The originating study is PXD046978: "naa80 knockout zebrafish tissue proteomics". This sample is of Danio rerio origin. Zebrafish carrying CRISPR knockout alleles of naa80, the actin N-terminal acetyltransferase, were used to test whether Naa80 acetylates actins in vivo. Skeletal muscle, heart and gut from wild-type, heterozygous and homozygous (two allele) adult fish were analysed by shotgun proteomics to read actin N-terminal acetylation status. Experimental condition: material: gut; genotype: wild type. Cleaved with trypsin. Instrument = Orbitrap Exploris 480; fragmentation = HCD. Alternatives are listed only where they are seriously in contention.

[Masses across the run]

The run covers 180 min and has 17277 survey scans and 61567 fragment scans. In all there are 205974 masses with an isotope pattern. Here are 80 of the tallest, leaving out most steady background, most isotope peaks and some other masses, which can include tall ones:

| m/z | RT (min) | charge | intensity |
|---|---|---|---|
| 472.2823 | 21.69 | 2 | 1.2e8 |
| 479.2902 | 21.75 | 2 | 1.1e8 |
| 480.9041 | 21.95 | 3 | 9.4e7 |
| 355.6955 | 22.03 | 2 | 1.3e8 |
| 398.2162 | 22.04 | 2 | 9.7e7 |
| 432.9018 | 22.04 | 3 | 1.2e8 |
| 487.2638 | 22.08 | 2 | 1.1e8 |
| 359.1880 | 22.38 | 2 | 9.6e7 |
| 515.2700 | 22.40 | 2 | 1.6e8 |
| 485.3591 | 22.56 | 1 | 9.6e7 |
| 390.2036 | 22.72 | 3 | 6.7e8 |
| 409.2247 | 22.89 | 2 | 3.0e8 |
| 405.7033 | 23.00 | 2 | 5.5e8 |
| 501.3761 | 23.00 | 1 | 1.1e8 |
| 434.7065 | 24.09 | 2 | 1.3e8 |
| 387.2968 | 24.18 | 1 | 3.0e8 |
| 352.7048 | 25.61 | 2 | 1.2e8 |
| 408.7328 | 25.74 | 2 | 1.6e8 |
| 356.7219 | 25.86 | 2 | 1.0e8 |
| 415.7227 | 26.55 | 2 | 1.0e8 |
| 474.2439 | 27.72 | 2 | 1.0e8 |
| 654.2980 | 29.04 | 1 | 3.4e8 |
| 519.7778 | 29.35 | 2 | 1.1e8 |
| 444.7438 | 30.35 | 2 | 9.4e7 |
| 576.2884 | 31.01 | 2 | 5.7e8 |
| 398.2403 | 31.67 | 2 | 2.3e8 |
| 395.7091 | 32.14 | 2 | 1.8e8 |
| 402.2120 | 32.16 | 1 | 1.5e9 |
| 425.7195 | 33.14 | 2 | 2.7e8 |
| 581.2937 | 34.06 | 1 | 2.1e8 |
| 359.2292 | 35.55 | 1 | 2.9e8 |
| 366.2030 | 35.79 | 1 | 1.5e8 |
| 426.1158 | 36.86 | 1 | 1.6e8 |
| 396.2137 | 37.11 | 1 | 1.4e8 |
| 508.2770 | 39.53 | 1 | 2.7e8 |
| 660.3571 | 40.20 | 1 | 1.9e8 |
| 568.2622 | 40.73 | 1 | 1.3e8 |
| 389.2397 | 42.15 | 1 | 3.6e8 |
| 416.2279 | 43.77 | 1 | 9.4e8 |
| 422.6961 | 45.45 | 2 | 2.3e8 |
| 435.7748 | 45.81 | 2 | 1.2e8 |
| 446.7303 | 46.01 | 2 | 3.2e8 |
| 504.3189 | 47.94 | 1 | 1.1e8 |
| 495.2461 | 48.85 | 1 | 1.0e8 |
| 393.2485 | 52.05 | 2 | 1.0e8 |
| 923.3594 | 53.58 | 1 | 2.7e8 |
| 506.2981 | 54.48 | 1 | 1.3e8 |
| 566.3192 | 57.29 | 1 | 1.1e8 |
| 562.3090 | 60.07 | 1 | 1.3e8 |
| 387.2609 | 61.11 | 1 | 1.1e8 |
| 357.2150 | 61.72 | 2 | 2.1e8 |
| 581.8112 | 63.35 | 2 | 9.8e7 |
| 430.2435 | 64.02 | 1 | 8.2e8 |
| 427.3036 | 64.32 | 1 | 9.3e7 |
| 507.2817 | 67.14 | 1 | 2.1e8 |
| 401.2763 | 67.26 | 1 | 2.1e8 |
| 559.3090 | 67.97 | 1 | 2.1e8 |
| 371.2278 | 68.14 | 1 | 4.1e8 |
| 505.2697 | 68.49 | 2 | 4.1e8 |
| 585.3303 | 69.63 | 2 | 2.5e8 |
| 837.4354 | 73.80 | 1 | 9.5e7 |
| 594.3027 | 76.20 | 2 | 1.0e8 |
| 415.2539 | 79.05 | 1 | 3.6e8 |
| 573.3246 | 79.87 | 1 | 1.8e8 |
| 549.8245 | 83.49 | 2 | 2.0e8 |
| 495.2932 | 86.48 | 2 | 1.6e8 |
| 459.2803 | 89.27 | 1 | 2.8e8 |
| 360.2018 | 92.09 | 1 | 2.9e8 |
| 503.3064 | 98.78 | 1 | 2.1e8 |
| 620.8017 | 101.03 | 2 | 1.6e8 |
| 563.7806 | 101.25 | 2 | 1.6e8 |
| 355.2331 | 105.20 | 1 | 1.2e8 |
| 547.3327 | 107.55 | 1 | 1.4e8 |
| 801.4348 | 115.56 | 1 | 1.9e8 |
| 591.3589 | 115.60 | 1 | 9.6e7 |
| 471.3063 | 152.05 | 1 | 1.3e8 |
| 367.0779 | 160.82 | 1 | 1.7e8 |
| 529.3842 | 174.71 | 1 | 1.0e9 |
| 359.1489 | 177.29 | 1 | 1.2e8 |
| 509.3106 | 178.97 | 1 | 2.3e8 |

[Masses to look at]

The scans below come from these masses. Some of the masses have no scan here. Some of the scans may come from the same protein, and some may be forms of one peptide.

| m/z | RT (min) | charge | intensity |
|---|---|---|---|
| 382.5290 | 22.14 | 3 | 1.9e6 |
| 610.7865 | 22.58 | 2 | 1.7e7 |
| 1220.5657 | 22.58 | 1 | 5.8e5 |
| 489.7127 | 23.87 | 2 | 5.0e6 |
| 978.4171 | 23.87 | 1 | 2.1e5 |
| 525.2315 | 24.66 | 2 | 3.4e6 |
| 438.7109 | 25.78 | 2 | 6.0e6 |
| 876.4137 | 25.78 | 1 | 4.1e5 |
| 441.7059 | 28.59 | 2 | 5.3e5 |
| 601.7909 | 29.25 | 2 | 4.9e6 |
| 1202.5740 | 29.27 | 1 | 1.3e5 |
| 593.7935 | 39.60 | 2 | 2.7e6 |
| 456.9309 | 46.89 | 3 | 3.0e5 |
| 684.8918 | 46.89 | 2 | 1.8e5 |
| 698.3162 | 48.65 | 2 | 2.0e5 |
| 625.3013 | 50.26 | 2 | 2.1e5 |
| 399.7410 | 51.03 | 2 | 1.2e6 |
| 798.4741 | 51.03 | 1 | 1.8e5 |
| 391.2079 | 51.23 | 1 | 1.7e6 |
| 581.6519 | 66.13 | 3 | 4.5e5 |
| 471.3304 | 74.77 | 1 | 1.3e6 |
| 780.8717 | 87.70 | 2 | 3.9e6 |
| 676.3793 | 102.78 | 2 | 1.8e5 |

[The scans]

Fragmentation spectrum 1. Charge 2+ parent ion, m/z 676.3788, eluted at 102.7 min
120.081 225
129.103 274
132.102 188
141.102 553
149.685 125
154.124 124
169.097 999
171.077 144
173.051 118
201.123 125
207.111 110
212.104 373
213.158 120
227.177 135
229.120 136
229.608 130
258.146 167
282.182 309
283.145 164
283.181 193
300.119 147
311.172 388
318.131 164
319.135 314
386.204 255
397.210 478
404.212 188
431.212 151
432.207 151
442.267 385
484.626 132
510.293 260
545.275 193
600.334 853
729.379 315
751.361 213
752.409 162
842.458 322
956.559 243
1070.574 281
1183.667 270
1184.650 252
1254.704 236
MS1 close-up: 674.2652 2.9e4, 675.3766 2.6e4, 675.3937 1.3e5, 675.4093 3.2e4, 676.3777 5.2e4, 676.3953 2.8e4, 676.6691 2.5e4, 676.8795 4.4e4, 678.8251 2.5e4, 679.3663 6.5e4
Proposed sequence: PALDLLEPVEQK
Confidence: near certain
Runners-up: none found
Protein: Rab GDP dissociation inhibitor (gdi2, Q7ZVL9)
Peak assignments:
ion	m/z
y1-H2O	129.103
a2	141.102
b2	169.097
int(LD-CO)	201.123
int(LL)	227.177
int(LD)	229.120
y2-NH3	258.146
b3	282.182
y3-H2O	386.204
b4	397.210
y3	404.212
b5	510.293
y5	600.334
y6	729.379
b7	752.409
y7	842.458
y9	1070.574
y10	1183.667
y11	1254.704

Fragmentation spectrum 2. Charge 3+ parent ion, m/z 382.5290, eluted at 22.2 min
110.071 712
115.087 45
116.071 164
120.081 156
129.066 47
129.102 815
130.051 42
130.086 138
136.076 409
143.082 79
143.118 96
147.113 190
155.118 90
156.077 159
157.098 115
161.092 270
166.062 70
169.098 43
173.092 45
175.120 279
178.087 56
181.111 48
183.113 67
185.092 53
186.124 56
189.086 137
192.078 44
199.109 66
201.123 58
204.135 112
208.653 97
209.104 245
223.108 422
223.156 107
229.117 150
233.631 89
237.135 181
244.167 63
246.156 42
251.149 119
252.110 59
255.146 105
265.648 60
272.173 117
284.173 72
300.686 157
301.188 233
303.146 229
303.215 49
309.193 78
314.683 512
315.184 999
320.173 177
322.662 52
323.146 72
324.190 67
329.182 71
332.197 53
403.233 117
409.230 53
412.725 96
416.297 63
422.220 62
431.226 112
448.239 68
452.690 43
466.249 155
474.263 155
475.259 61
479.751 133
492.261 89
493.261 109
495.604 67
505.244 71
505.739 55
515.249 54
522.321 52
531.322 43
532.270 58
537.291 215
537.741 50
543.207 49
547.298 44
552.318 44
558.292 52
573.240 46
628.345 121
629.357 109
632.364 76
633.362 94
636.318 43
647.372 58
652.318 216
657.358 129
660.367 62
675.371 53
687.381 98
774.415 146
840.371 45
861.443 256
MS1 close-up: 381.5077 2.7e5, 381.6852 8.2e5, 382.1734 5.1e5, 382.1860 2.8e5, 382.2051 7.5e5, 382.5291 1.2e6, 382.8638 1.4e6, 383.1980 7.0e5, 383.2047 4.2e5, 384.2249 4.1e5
Proposed sequence: SYAHNVAAQGK
Confidence: near certain
Runners-up: none found
Protein: Rab GDP dissociation inhibitor (gdi2, Q7ZVL9)
Peak assignments:
ion	m/z
immonium H	110.071
y1-H2O	129.102
y1-NH3	130.086
immonium Y	136.076
y1	147.113
y2-H2O	186.124
y2	204.135
a2	223.108
int(AHN)	323.146
y3	332.197
y4	403.233
y8^2	412.725
int(AHNV)	422.220
y9^2	448.239
y5	474.263
b5	573.240
y7	687.381

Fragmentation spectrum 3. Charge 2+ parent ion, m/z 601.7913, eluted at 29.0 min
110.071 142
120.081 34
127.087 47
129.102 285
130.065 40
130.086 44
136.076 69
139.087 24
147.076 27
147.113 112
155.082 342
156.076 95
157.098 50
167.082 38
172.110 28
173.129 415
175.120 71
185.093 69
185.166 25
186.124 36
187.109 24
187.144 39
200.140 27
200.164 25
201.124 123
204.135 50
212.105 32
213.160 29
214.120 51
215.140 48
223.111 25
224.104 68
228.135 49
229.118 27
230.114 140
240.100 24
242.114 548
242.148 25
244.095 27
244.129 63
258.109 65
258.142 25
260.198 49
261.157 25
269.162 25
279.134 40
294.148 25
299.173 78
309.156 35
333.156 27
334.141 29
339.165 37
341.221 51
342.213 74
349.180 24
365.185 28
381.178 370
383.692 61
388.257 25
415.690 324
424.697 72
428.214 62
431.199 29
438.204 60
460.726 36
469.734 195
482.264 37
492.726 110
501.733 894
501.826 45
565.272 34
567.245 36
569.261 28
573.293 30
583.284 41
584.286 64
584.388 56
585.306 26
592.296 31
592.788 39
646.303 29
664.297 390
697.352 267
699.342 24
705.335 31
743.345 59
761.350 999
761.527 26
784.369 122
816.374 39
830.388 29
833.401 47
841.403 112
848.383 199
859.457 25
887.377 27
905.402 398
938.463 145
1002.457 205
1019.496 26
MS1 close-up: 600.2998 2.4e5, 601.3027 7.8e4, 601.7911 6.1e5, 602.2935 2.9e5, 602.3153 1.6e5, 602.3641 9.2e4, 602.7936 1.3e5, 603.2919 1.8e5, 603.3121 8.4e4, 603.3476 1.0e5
Proposed sequence: SLPGSPPESM(ox)GK
Confidence: near certain
Runners-up: none found
Protein: Rab GDP dissociation inhibitor (gdi2, Q7ZVL9)
Peak assignments:
ion	m/z
int(PG-CO)	127.087
y1-H2O	129.102
y1-NH3	130.086
y1	147.113
int(PG)	155.082
int(SP-CO)	157.098
int(SP-H2O)	167.082
a2	173.129
int(SP)	185.093
y2-H2O	186.124
y2-NH3	187.109
b2	201.124
y2	204.135
int(PGS-H2O)	224.104
int(PGS)	242.114
y3-NH3	334.141
int(PGSP)	339.165
y7-CH4SO^2	349.180
y7^2	381.178
y8-H2O^2	415.690
y8^2	424.697
y4	438.204
y10-CH4SO^2	469.734
y10-H2O^2	492.726
y10^2	501.733
y5	567.245
parent-H2O^2	592.788
y6	664.297
y7-CH4SO	697.352
y7-H2O	743.345
y7	761.350
y9-CH4SO	841.403
y8	848.383
y9	905.402
y10-CH4SO	938.463
y10	1002.457

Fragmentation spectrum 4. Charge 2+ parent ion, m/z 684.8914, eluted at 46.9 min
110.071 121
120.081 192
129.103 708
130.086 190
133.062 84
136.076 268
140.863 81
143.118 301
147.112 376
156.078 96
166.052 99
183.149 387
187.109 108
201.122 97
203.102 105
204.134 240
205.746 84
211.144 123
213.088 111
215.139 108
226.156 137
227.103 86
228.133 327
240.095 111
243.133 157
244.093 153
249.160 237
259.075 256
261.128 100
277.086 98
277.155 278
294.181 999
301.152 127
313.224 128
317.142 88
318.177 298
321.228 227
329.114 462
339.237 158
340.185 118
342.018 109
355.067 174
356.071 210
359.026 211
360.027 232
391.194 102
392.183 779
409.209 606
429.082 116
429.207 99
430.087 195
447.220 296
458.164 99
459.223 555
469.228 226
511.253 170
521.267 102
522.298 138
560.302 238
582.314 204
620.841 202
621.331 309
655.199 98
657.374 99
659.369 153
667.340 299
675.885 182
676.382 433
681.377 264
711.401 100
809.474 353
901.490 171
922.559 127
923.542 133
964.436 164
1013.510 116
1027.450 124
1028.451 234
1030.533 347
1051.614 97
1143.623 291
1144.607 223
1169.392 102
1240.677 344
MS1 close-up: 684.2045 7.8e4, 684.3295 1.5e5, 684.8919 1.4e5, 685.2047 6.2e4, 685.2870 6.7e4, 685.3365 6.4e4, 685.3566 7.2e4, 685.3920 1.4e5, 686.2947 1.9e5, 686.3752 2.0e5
Proposed sequence: KPIEEIVIENGK
Confidence: near certain
Runners-up: none found
Protein: Rab GDP dissociation inhibitor (gdi2, Q7ZVL9)
Peak assignments:
ion	m/z
y1-H2O	129.103
y1-NH3	130.086
y1	147.112
y2-NH3	187.109
y2	204.134
b2	226.156
y3-NH3	301.152
y3	318.177
b3-H2O	321.228
b3	339.237
int(PIE)	340.185
y4-H2O	429.207
y4	447.220
int(PIEE)	469.228
y5	560.302
int(PIEEI)	582.314
y11^2	620.841
y6	659.369
parent-H2O^2	675.885
parent-NH3^2	676.382
int(PIEEIV)	681.377
b7	809.474
y8	901.490
b8	922.559
y9-NH3	1013.510
y9	1030.533
y10	1143.623
y11	1240.677

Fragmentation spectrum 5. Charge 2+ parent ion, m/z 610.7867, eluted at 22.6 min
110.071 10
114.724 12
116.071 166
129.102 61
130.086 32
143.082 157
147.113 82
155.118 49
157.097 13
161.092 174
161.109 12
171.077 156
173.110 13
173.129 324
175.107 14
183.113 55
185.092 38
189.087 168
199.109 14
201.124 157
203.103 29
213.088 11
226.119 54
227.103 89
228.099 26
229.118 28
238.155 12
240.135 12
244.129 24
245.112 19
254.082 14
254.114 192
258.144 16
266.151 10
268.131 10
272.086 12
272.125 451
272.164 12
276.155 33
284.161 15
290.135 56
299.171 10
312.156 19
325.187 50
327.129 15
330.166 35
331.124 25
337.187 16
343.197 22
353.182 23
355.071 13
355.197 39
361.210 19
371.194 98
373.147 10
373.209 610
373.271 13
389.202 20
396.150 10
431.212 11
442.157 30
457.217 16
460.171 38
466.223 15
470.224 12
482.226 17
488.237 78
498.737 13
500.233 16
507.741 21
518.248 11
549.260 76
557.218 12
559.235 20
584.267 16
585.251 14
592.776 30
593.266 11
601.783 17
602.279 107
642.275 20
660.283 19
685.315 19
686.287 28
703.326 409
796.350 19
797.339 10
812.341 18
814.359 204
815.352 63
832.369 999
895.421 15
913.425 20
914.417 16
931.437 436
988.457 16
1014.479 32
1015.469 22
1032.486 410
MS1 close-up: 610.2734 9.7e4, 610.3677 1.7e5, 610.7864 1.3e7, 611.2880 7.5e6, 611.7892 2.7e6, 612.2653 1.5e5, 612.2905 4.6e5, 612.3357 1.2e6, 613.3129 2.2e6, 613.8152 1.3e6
Proposed sequence: STTVETNDPEK
Confidence: near certain
Runners-up: none found
Protein: Rab GDP dissociation inhibitor (gdi2, Q7ZVL9)
Peak assignments:
ion	m/z
y1-H2O	129.102
y1-NH3	130.086
y1	147.113
a2	161.092
b2-H2O	171.077
int(TV-CO)	173.129
int(TT-CO)	175.107
int(TV-H2O)	183.113
int(DP-CO)	185.092
b2	189.087
int(PE-CO)	199.109
int(TV)	201.124
int(TT)	203.103
int(DP)	213.088
int(PE)	227.103
int(VE)	229.118
y2-H2O	258.144
b3-H2O	272.125
y2	276.155
b3	290.135
int(TVE-H2O)	312.156
int(NDP)	327.129
int(TVE)	330.166
int(TND)	331.124
y3-H2O	355.197
a4	361.210
b4-H2O	371.194
y3	373.209
b4	389.202
int(TTVE)	431.212
y8-H2O^2	457.217
int(ETND)	460.171
y8^2	466.223
y4-H2O	470.224
y4	488.237
b5-H2O	500.233
y9-H2O^2	507.741
b5	518.248
y5-H2O	584.267
y5-NH3	585.251
parent-H2O^2	601.783
y5	602.279
y6-H2O	685.315
y6	703.326
y7-H2O	814.359
y7	832.369
y8-H2O	913.425
y8-NH3	914.417
y8	931.437
y9-H2O	1014.479
y9-NH3	1015.469
y9	1032.486

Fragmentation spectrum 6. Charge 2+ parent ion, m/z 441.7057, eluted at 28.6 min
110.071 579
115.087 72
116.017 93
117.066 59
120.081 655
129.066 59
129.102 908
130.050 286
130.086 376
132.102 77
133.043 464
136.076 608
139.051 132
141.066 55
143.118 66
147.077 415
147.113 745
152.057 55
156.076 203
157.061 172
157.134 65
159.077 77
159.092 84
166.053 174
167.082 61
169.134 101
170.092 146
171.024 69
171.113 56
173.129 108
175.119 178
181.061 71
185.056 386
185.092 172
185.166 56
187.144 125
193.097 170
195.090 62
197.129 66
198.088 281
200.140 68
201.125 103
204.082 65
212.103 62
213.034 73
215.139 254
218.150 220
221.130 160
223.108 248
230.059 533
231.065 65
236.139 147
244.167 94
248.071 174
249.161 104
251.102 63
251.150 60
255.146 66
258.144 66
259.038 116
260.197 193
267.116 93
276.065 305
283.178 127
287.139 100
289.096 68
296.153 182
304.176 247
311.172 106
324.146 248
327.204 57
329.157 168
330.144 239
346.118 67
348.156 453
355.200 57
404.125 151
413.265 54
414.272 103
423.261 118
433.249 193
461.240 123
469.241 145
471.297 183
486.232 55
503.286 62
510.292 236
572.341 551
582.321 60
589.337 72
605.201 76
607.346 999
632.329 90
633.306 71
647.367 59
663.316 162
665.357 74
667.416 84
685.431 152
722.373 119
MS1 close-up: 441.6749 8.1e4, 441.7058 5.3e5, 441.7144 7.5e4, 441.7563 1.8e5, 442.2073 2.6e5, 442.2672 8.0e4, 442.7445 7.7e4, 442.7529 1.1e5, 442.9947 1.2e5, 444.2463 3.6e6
Proposed sequence: C(cam)DPSYIK
Confidence: near certain
Runners-up: none found
Protein: Rab GDP dissociation inhibitor (gdi2, Q7ZVL9)
Peak assignments:
ion	m/z
y1-H2O	129.102
y1-NH3	130.086
a1	133.043
immonium Y	136.076
y1	147.113
a2	248.071
y2	260.197
b2	276.065
y5^2	304.176
int(PSY-H2O)	330.144
int(PSY)	348.156
y3	423.261
int(PSYI)	461.240
y4	510.292
y5-H2O	589.337
b5-H2O	605.201
y5	607.346
y6	722.373

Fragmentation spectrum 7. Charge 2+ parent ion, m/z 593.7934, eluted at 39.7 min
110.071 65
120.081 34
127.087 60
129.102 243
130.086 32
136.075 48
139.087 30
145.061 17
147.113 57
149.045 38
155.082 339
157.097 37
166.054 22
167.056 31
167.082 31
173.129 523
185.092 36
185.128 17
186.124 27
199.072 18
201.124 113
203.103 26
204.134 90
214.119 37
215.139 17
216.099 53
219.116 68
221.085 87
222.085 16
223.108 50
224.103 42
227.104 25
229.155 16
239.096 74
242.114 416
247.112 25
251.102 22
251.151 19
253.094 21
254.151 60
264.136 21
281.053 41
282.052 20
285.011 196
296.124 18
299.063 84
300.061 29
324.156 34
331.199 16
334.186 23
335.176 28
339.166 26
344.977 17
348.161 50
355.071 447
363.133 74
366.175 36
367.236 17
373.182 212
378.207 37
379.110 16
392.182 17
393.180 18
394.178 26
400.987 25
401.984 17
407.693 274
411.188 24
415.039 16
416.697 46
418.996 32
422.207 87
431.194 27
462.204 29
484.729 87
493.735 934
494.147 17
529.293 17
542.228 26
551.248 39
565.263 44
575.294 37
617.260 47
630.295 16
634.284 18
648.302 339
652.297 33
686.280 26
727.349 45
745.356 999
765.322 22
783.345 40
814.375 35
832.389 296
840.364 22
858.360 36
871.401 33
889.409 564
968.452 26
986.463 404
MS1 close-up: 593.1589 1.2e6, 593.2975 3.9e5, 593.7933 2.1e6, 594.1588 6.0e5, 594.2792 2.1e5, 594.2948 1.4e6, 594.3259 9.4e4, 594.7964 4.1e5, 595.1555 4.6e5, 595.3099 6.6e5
Relative to scan 3, the neutral mass is about 16.00 Da lighter. The peaks in common include scan 3's b2, y1 and y2. Shifted by that mass, divided by the ion's charge: that scan's y4 to 422.207, y5 to 551.248, y6 to 648.302, y7 to 745.356, y7^2 to 373.182.
Proposed sequence: SLPGSPPESMGK
Confidence: near certain
Runners-up: none found
Protein: Rab GDP dissociation inhibitor (gdi2, Q7ZVL9)
Peak assignments:
ion	m/z
int(PG-CO)	127.087
y1-H2O	129.102
y1-NH3	130.086
int(GS)	145.061
y1	147.113
int(PG)	155.082
int(SP-CO)	157.097
int(SP-H2O)	167.082
a2	173.129
int(SP)	185.092
y2-H2O	186.124
b2	201.124
y2	204.134
int(PGS-H2O)	224.103
int(PE)	227.104
int(PGS)	242.114
int(PPE)	324.156
y3	335.176
int(PGSP)	339.166
y7^2	373.182
y8-H2O^2	407.693
int(SPPE)	411.188
y8^2	416.697
y4	422.207
y10-H2O^2	484.729
y10^2	493.735
int(PPESM)	542.228
y5	551.248
int(PGSPPE)	565.263
y6-H2O	630.295
y6	648.302
y7-H2O	727.349
y7	745.356
y8-H2O	814.375
y8	832.389
y9-H2O	871.401
y9	889.409
y10-H2O	968.452
y10	986.463

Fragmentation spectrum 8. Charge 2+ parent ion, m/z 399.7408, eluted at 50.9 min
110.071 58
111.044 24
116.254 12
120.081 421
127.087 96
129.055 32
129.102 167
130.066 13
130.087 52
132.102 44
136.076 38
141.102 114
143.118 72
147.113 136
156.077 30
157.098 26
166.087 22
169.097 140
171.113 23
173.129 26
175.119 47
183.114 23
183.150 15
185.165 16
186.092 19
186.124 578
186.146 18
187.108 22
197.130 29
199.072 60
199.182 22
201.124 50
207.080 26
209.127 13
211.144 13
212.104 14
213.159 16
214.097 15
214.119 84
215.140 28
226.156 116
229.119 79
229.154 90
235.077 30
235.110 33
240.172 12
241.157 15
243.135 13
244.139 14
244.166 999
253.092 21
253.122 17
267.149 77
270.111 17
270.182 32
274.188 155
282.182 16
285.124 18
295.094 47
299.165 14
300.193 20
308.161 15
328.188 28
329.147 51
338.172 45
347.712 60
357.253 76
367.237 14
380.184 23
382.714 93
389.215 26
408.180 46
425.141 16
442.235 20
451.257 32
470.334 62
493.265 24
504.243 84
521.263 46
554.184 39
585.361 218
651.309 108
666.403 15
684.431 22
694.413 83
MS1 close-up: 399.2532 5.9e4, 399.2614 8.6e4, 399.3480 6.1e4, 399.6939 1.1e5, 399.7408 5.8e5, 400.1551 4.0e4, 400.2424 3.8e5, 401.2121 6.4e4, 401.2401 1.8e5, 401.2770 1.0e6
Proposed sequence: NVDLIPK
Confidence: near certain
Runners-up: none found
Protein: Rab GDP dissociation inhibitor (gdi2, Q7ZVL9)
Peak assignments:
ion	m/z
y1-H2O	129.102
y1-NH3	130.087
y1	147.113
int(IP-CO)	183.150
a2	186.124
int(DL-CO)	201.124
int(IP)	211.144
b2	214.119
y2-H2O	226.156
int(DL)	229.119
y2	244.166
int(VDL)	328.188
b3	329.147
y3	357.253
b4	442.235
y4	470.334
y5	585.361
y6	684.431

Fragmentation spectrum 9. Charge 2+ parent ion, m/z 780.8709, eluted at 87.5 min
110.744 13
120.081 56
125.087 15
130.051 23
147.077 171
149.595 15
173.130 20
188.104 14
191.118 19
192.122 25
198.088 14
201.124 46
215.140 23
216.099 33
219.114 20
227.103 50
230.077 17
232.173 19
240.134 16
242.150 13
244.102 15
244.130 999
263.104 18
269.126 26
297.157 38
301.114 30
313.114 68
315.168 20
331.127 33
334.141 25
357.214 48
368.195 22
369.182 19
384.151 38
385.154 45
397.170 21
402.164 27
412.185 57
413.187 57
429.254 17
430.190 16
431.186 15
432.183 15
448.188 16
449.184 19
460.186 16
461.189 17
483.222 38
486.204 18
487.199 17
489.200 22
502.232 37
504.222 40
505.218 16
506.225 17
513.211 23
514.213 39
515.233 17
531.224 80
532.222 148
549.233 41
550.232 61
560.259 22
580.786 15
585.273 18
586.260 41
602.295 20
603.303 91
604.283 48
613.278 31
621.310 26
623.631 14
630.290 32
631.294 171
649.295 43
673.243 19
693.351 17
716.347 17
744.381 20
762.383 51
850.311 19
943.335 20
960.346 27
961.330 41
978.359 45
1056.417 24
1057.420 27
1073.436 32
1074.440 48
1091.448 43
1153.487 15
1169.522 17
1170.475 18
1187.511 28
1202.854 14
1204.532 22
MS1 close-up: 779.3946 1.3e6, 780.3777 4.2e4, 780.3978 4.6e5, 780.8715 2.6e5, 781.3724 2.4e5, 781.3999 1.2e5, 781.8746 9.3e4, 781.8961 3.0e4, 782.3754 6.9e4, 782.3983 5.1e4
Proposed sequence: NTSDANSC(cam)QIIIPQ
Confidence: near certain
Runners-up: none found
Protein: Rab GDP dissociation inhibitor (gdi2, Q7ZVL9)
Peak assignments:
ion	m/z
y1-NH3	130.051
y1	147.077
a2	188.104
b2-H2O	198.088
b2	216.099
y2-NH3	227.103
int(QI)	242.150
y2	244.130
int(DAN)	301.114
y3	357.214
b5	489.200
b7-NH3	673.243
b8	850.311
b9-H2O	960.346
b9-NH3	961.330
b9	978.359
b10-H2O	1073.436
b10	1091.448
b11-NH3	1187.511
b11	1204.532

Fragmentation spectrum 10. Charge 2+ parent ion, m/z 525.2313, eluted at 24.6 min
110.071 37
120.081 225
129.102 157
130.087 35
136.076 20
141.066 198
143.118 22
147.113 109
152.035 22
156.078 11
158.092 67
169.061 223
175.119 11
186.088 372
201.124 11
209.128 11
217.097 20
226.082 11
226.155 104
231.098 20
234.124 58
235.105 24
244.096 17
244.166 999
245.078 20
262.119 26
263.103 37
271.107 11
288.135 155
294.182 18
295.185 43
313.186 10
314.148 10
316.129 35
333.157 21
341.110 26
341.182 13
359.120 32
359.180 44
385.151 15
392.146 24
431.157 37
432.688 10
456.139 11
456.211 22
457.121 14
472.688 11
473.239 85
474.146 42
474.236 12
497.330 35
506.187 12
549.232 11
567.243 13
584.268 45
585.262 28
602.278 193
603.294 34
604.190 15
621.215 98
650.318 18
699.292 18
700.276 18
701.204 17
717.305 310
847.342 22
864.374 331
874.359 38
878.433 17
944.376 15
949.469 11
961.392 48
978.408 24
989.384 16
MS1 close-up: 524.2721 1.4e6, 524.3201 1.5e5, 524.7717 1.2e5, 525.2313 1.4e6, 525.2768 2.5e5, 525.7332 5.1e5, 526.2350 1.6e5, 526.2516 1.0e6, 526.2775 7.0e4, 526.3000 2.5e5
Proposed sequence: ANFDENDPK
Confidence: near certain
Runners-up: none found
Protein: Rab GDP dissociation inhibitor (gdi2, Q7ZVL9)
Peak assignments:
ion	m/z
immonium F	120.081
y1-H2O	129.102
y1-NH3	130.087
y1	147.113
a2	158.092
b2-NH3	169.061
b2	186.088
y2-H2O	226.155
int(NF-CO)	234.124
y2	244.166
int(DE)	245.078
int(NF)	262.119
int(FD)	263.103
b3-NH3	316.129
b3	333.157
int(DEN-H2O)	341.110
y3-H2O	341.182
int(DEN)	359.120
int(FDE)	392.146
b4-NH3	431.157
y7^2	432.688
y4-NH3	456.211
y4	473.239
int(DEND)	474.146
int(NFDE)	506.187
y5-H2O	584.268
y5	602.278
y6-H2O	699.292
y6-NH3	700.276
y6	717.305
y7-NH3	847.342
y7	864.374
y8-NH3	961.392
y8	978.408

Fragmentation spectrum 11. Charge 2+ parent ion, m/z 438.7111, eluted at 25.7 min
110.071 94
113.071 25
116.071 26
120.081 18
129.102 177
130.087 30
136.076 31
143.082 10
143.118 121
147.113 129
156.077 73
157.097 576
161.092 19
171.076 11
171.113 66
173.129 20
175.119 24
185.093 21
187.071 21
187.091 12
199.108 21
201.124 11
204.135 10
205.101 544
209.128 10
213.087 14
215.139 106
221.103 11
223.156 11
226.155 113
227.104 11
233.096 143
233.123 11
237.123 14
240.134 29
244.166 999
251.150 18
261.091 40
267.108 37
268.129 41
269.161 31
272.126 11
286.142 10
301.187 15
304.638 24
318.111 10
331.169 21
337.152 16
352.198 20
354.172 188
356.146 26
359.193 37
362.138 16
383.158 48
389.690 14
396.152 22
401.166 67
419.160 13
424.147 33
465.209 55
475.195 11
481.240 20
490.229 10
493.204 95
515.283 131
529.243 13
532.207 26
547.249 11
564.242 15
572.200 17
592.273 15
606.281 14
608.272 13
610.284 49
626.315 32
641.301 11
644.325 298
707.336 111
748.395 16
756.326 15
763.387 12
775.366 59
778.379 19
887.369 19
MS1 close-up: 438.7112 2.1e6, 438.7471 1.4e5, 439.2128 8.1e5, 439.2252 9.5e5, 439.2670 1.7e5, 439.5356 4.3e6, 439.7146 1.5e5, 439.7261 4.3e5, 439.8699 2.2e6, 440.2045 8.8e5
Proposed sequence: TMEGVDPK
Confidence: near certain
Runners-up: none found
Protein: Rab GDP dissociation inhibitor (gdi2, Q7ZVL9)
Peak assignments:
ion	m/z
y1-H2O	129.102
y1-NH3	130.087
y1	147.113
int(GV)	157.097
int(DP-CO)	185.093
int(EG)	187.071
a2	205.101
int(DP)	213.087
y2-H2O	226.155
b2	233.096
y2	244.166
int(ME)	261.091
int(EGV-H2O)	268.129
int(GVD)	272.126
int(EGV)	286.142
int(MEG)	318.111
y3	359.193
b3	362.138
int(EGVD)	401.166
b4	419.160
y5	515.283
y6-H2O	626.315
y6	644.325
y7	775.366

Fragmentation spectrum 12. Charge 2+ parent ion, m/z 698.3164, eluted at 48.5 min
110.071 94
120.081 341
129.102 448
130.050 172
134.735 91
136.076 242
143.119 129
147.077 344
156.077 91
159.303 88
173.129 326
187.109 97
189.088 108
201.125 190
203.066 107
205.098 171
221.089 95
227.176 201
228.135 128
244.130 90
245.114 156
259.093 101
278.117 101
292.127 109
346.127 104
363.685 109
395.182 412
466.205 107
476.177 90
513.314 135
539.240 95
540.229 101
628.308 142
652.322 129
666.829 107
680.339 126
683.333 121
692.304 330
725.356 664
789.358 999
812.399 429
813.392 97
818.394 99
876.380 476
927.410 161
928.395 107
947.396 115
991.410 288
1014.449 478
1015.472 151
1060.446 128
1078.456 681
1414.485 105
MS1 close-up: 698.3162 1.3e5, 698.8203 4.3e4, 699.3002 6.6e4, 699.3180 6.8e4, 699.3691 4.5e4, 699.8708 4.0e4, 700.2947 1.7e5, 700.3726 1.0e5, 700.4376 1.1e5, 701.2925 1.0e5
Proposed sequence: FGISDSPPESM(ox)GR
Confidence: near certain
Runners-up: none found
Protein: a variant or close relative of Rab GDP dissociation inhibitor (gdi2, Q7ZVL9)
Peak assignments:
ion	m/z
immonium F	120.081
b2	205.098
y7^2	395.182
y4	466.205
y6-CH4SO	628.308
y6	692.304
y7-CH4SO	725.356
y7	789.358
y8	876.380
y9	991.410
y10-CH4SO	1014.449
y10-H2O	1060.446
y10	1078.456

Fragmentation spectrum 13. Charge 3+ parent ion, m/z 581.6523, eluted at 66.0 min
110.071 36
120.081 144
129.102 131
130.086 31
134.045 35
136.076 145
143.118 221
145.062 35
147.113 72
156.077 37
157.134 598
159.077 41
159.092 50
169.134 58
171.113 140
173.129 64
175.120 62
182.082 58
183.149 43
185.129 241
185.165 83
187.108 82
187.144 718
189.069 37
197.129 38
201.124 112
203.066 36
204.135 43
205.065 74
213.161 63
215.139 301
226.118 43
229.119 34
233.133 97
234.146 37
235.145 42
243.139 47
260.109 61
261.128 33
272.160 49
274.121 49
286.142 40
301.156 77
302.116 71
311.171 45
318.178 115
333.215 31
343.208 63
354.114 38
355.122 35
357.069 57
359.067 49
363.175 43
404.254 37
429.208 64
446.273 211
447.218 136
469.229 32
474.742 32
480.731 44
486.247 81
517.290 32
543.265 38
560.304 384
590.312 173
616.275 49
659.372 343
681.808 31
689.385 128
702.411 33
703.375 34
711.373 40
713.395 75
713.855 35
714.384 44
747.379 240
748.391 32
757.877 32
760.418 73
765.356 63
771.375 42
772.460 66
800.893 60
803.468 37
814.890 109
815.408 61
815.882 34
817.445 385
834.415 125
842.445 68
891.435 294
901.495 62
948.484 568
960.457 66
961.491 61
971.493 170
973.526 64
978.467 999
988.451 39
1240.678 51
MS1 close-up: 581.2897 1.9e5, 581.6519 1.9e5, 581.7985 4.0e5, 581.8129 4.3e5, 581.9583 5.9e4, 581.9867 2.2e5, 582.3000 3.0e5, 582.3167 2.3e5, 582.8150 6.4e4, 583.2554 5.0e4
Relative to scan 4, this peptide measures about 374.17 Da heavier. Shared peaks include that scan's y1, y2, y3, y4, y5, y6, y8 and y11. Moved by the same mass: that scan's b3 to 713.395 (b6 here).
Proposed sequence: M(ox)LNKPIEEIVIENGK
Confidence: near certain
Runners-up: none found
Protein: Rab GDP dissociation inhibitor (gdi2, Q7ZVL9)
Peak assignments:
ion	m/z
y1-H2O	129.102
y1-NH3	130.086
y1	147.113
y2-NH3	187.108
b2-CH4SO	197.129
y2	204.135
a2	233.133
b2	261.128
b3-CH4SO	311.171
y3	318.178
y4-H2O	429.208
y4	447.218
b8^2	486.247
y5	560.304
y6	659.372
b6	713.395
y7	772.460
b7	842.445
y8	901.495
b8	971.493
y11	1240.678

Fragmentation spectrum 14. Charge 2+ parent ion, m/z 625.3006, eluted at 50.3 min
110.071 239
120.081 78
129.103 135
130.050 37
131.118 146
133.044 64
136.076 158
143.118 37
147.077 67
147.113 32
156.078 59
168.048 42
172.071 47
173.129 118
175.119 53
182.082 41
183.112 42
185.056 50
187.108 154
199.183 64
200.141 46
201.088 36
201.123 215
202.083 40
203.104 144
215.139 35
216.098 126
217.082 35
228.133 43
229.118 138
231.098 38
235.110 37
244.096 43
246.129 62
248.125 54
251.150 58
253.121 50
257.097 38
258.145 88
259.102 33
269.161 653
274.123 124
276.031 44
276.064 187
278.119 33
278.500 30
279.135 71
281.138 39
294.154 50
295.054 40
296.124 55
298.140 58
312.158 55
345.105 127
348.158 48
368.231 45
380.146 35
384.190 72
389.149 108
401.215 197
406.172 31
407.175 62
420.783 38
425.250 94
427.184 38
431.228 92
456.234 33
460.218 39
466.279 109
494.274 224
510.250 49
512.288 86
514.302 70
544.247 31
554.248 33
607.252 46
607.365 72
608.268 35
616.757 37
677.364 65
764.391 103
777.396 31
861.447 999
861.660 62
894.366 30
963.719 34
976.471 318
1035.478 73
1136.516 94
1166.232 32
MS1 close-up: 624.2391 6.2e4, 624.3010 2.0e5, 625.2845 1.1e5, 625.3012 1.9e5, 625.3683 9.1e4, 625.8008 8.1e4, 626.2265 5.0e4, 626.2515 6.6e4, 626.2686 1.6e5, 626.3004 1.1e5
Proposed sequence: IC(cam)DPSYIPER
Confidence: near certain
Runners-up: none found
Protein: a variant or close relative of Rab GDP dissociation inhibitor (gdi2, Q7ZVL9)
Peak assignments:
ion	m/z
immonium C(cam)	133.044
immonium Y	136.076
y1	175.119
a2	246.129
b2	274.123
int(PSY)	348.158
y3-NH3	384.190
b3	389.149
y3	401.215
y7^2	431.228
y4	514.302
y5	677.364
y6	764.391
y7	861.447
y8	976.471
y9	1136.516

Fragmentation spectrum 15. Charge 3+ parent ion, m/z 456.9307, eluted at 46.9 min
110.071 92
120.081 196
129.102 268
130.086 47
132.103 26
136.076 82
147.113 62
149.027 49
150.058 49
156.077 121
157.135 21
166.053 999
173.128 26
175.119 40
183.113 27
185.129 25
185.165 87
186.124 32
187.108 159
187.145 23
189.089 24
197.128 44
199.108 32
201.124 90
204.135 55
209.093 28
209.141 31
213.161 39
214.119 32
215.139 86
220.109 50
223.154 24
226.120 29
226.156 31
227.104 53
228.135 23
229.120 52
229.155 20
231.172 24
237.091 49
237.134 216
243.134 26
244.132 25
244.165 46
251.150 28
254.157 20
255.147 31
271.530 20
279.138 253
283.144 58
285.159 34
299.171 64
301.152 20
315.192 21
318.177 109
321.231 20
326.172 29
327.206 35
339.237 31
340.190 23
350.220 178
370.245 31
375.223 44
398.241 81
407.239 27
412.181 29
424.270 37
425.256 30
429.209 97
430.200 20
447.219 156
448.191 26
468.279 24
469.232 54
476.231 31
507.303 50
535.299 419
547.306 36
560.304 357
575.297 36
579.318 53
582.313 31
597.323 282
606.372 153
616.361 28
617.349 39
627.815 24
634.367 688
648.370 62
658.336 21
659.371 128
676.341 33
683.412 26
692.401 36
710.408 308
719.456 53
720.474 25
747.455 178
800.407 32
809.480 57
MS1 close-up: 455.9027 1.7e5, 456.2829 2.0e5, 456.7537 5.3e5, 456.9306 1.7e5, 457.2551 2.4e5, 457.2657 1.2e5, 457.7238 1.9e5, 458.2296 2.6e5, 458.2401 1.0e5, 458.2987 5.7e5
The same neutral mass as scan 4, in a different charge state and at about the same time. The peaks in common include that scan's b3, b7, y1, y2, y3, y4, y5 and y6.
Proposed sequence: KPIEEIVIENGK
Confidence: near certain
Runners-up: none found
Protein: Rab GDP dissociation inhibitor (gdi2, Q7ZVL9)
Peak assignments:
ion	m/z
y1-H2O	129.102
y1-NH3	130.086
y1	147.113
y2-H2O	186.124
y2-NH3	187.108
y2	204.135
b2	226.156
y3-NH3	301.152
y3	318.177
b3-H2O	321.231
b3	339.237
int(PIE)	340.190
y4-H2O	429.209
y4	447.219
b4	468.279
int(PIEE)	469.232
y5	560.304
b5-H2O	579.318
int(PIEEI)	582.313
b5	597.323
y6	659.371
b6-H2O	692.401
b6	710.408
b7	809.480

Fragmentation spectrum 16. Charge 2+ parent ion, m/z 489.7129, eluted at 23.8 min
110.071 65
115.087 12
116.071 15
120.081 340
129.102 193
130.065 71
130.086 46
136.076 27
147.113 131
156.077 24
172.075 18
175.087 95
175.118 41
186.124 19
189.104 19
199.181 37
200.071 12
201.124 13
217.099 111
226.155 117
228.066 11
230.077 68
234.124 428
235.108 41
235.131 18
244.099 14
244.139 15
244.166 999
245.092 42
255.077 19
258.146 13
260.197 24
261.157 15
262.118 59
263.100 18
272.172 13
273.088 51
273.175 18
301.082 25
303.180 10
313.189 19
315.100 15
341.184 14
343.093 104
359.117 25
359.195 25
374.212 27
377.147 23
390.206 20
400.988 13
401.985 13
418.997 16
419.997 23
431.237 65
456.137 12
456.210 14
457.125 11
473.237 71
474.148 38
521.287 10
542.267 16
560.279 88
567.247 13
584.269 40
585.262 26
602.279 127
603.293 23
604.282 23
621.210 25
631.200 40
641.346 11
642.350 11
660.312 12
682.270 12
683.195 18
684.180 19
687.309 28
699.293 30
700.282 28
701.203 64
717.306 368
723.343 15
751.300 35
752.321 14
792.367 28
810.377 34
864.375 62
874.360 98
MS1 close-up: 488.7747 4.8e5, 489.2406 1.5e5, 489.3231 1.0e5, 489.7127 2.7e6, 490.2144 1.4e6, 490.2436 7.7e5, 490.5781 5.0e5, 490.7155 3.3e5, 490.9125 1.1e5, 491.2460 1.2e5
Compared with scan 10, this peptide measures about 71.04 Da lighter. Shared peaks include that scan's y1, y2, y4, y5, y6 and y7. Moved by the same mass: that scan's b3 to 262.118 (b2 here).
Proposed sequence: NFDENDPK
Confidence: near certain
Runners-up: none found
Protein: Rab GDP dissociation inhibitor (gdi2, Q7ZVL9)
Peak assignments:
ion	m/z
immonium F	120.081
y1-H2O	129.102
y1-NH3	130.086
y1	147.113
y2-H2O	226.155
int(ND)	230.077
a2	234.124
y2	244.166
b2-NH3	245.092
b2	262.118
y3-H2O	341.184
y3	359.195
b3	377.147
y4-NH3	456.210
y4	473.237
int(DEND)	474.148
y5-H2O	584.269
y5	602.279
y6-H2O	699.293
y6-NH3	700.282
y6	717.306
y7	864.375

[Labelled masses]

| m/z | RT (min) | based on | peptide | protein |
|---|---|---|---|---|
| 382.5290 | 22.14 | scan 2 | SYAHNVAAQGK | gdi2 |
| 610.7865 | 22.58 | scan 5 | STTVETNDPEK | gdi2 |
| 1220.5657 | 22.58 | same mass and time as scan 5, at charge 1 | STTVETNDPEK | gdi2 |
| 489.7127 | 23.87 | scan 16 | NFDENDPK | gdi2 |
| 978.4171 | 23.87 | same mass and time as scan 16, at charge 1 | NFDENDPK | gdi2 |
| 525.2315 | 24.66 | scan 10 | ANFDENDPK | gdi2 |
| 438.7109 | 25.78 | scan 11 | TMEGVDPK | gdi2 |
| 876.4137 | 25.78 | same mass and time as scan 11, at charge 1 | TMEGVDPK | gdi2 |
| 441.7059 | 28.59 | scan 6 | C(cam)DPSYIK | gdi2 |
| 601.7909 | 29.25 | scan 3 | SLPGSPPESM(ox)GK | gdi2 |
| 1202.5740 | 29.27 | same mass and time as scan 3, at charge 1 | SLPGSPPESM(ox)GK | gdi2 |
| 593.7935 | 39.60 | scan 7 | SLPGSPPESMGK | gdi2 |
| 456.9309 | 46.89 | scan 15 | KPIEEIVIENGK | gdi2 |
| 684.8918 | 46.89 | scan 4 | KPIEEIVIENGK | gdi2 |
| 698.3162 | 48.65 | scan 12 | FGISDSPPESM(ox)GR | a variant or close relative of gdi2 |
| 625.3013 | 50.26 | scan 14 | IC(cam)DPSYIPER | a variant or close relative of gdi2 |
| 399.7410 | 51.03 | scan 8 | NVDLIPK | gdi2 |
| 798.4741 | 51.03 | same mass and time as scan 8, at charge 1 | NVDLIPK | gdi2 |
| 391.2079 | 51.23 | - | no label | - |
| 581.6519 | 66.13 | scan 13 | M(ox)LNKPIEEIVIENGK | gdi2 |
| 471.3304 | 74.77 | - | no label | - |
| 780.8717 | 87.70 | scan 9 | NTSDANSC(cam)QIIIPQ | gdi2 |
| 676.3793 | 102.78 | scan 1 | PALDLLEPVEQK | gdi2 |

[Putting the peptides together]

- Scans 1, 2, 3, 4, 5, 6, 7, 8, 9, 10, 11, 12, 13, 14, 15 and 16: 14 peptides of Rab GDP dissociation inhibitor (gdi2, Q7ZVL9) or of its close relatives.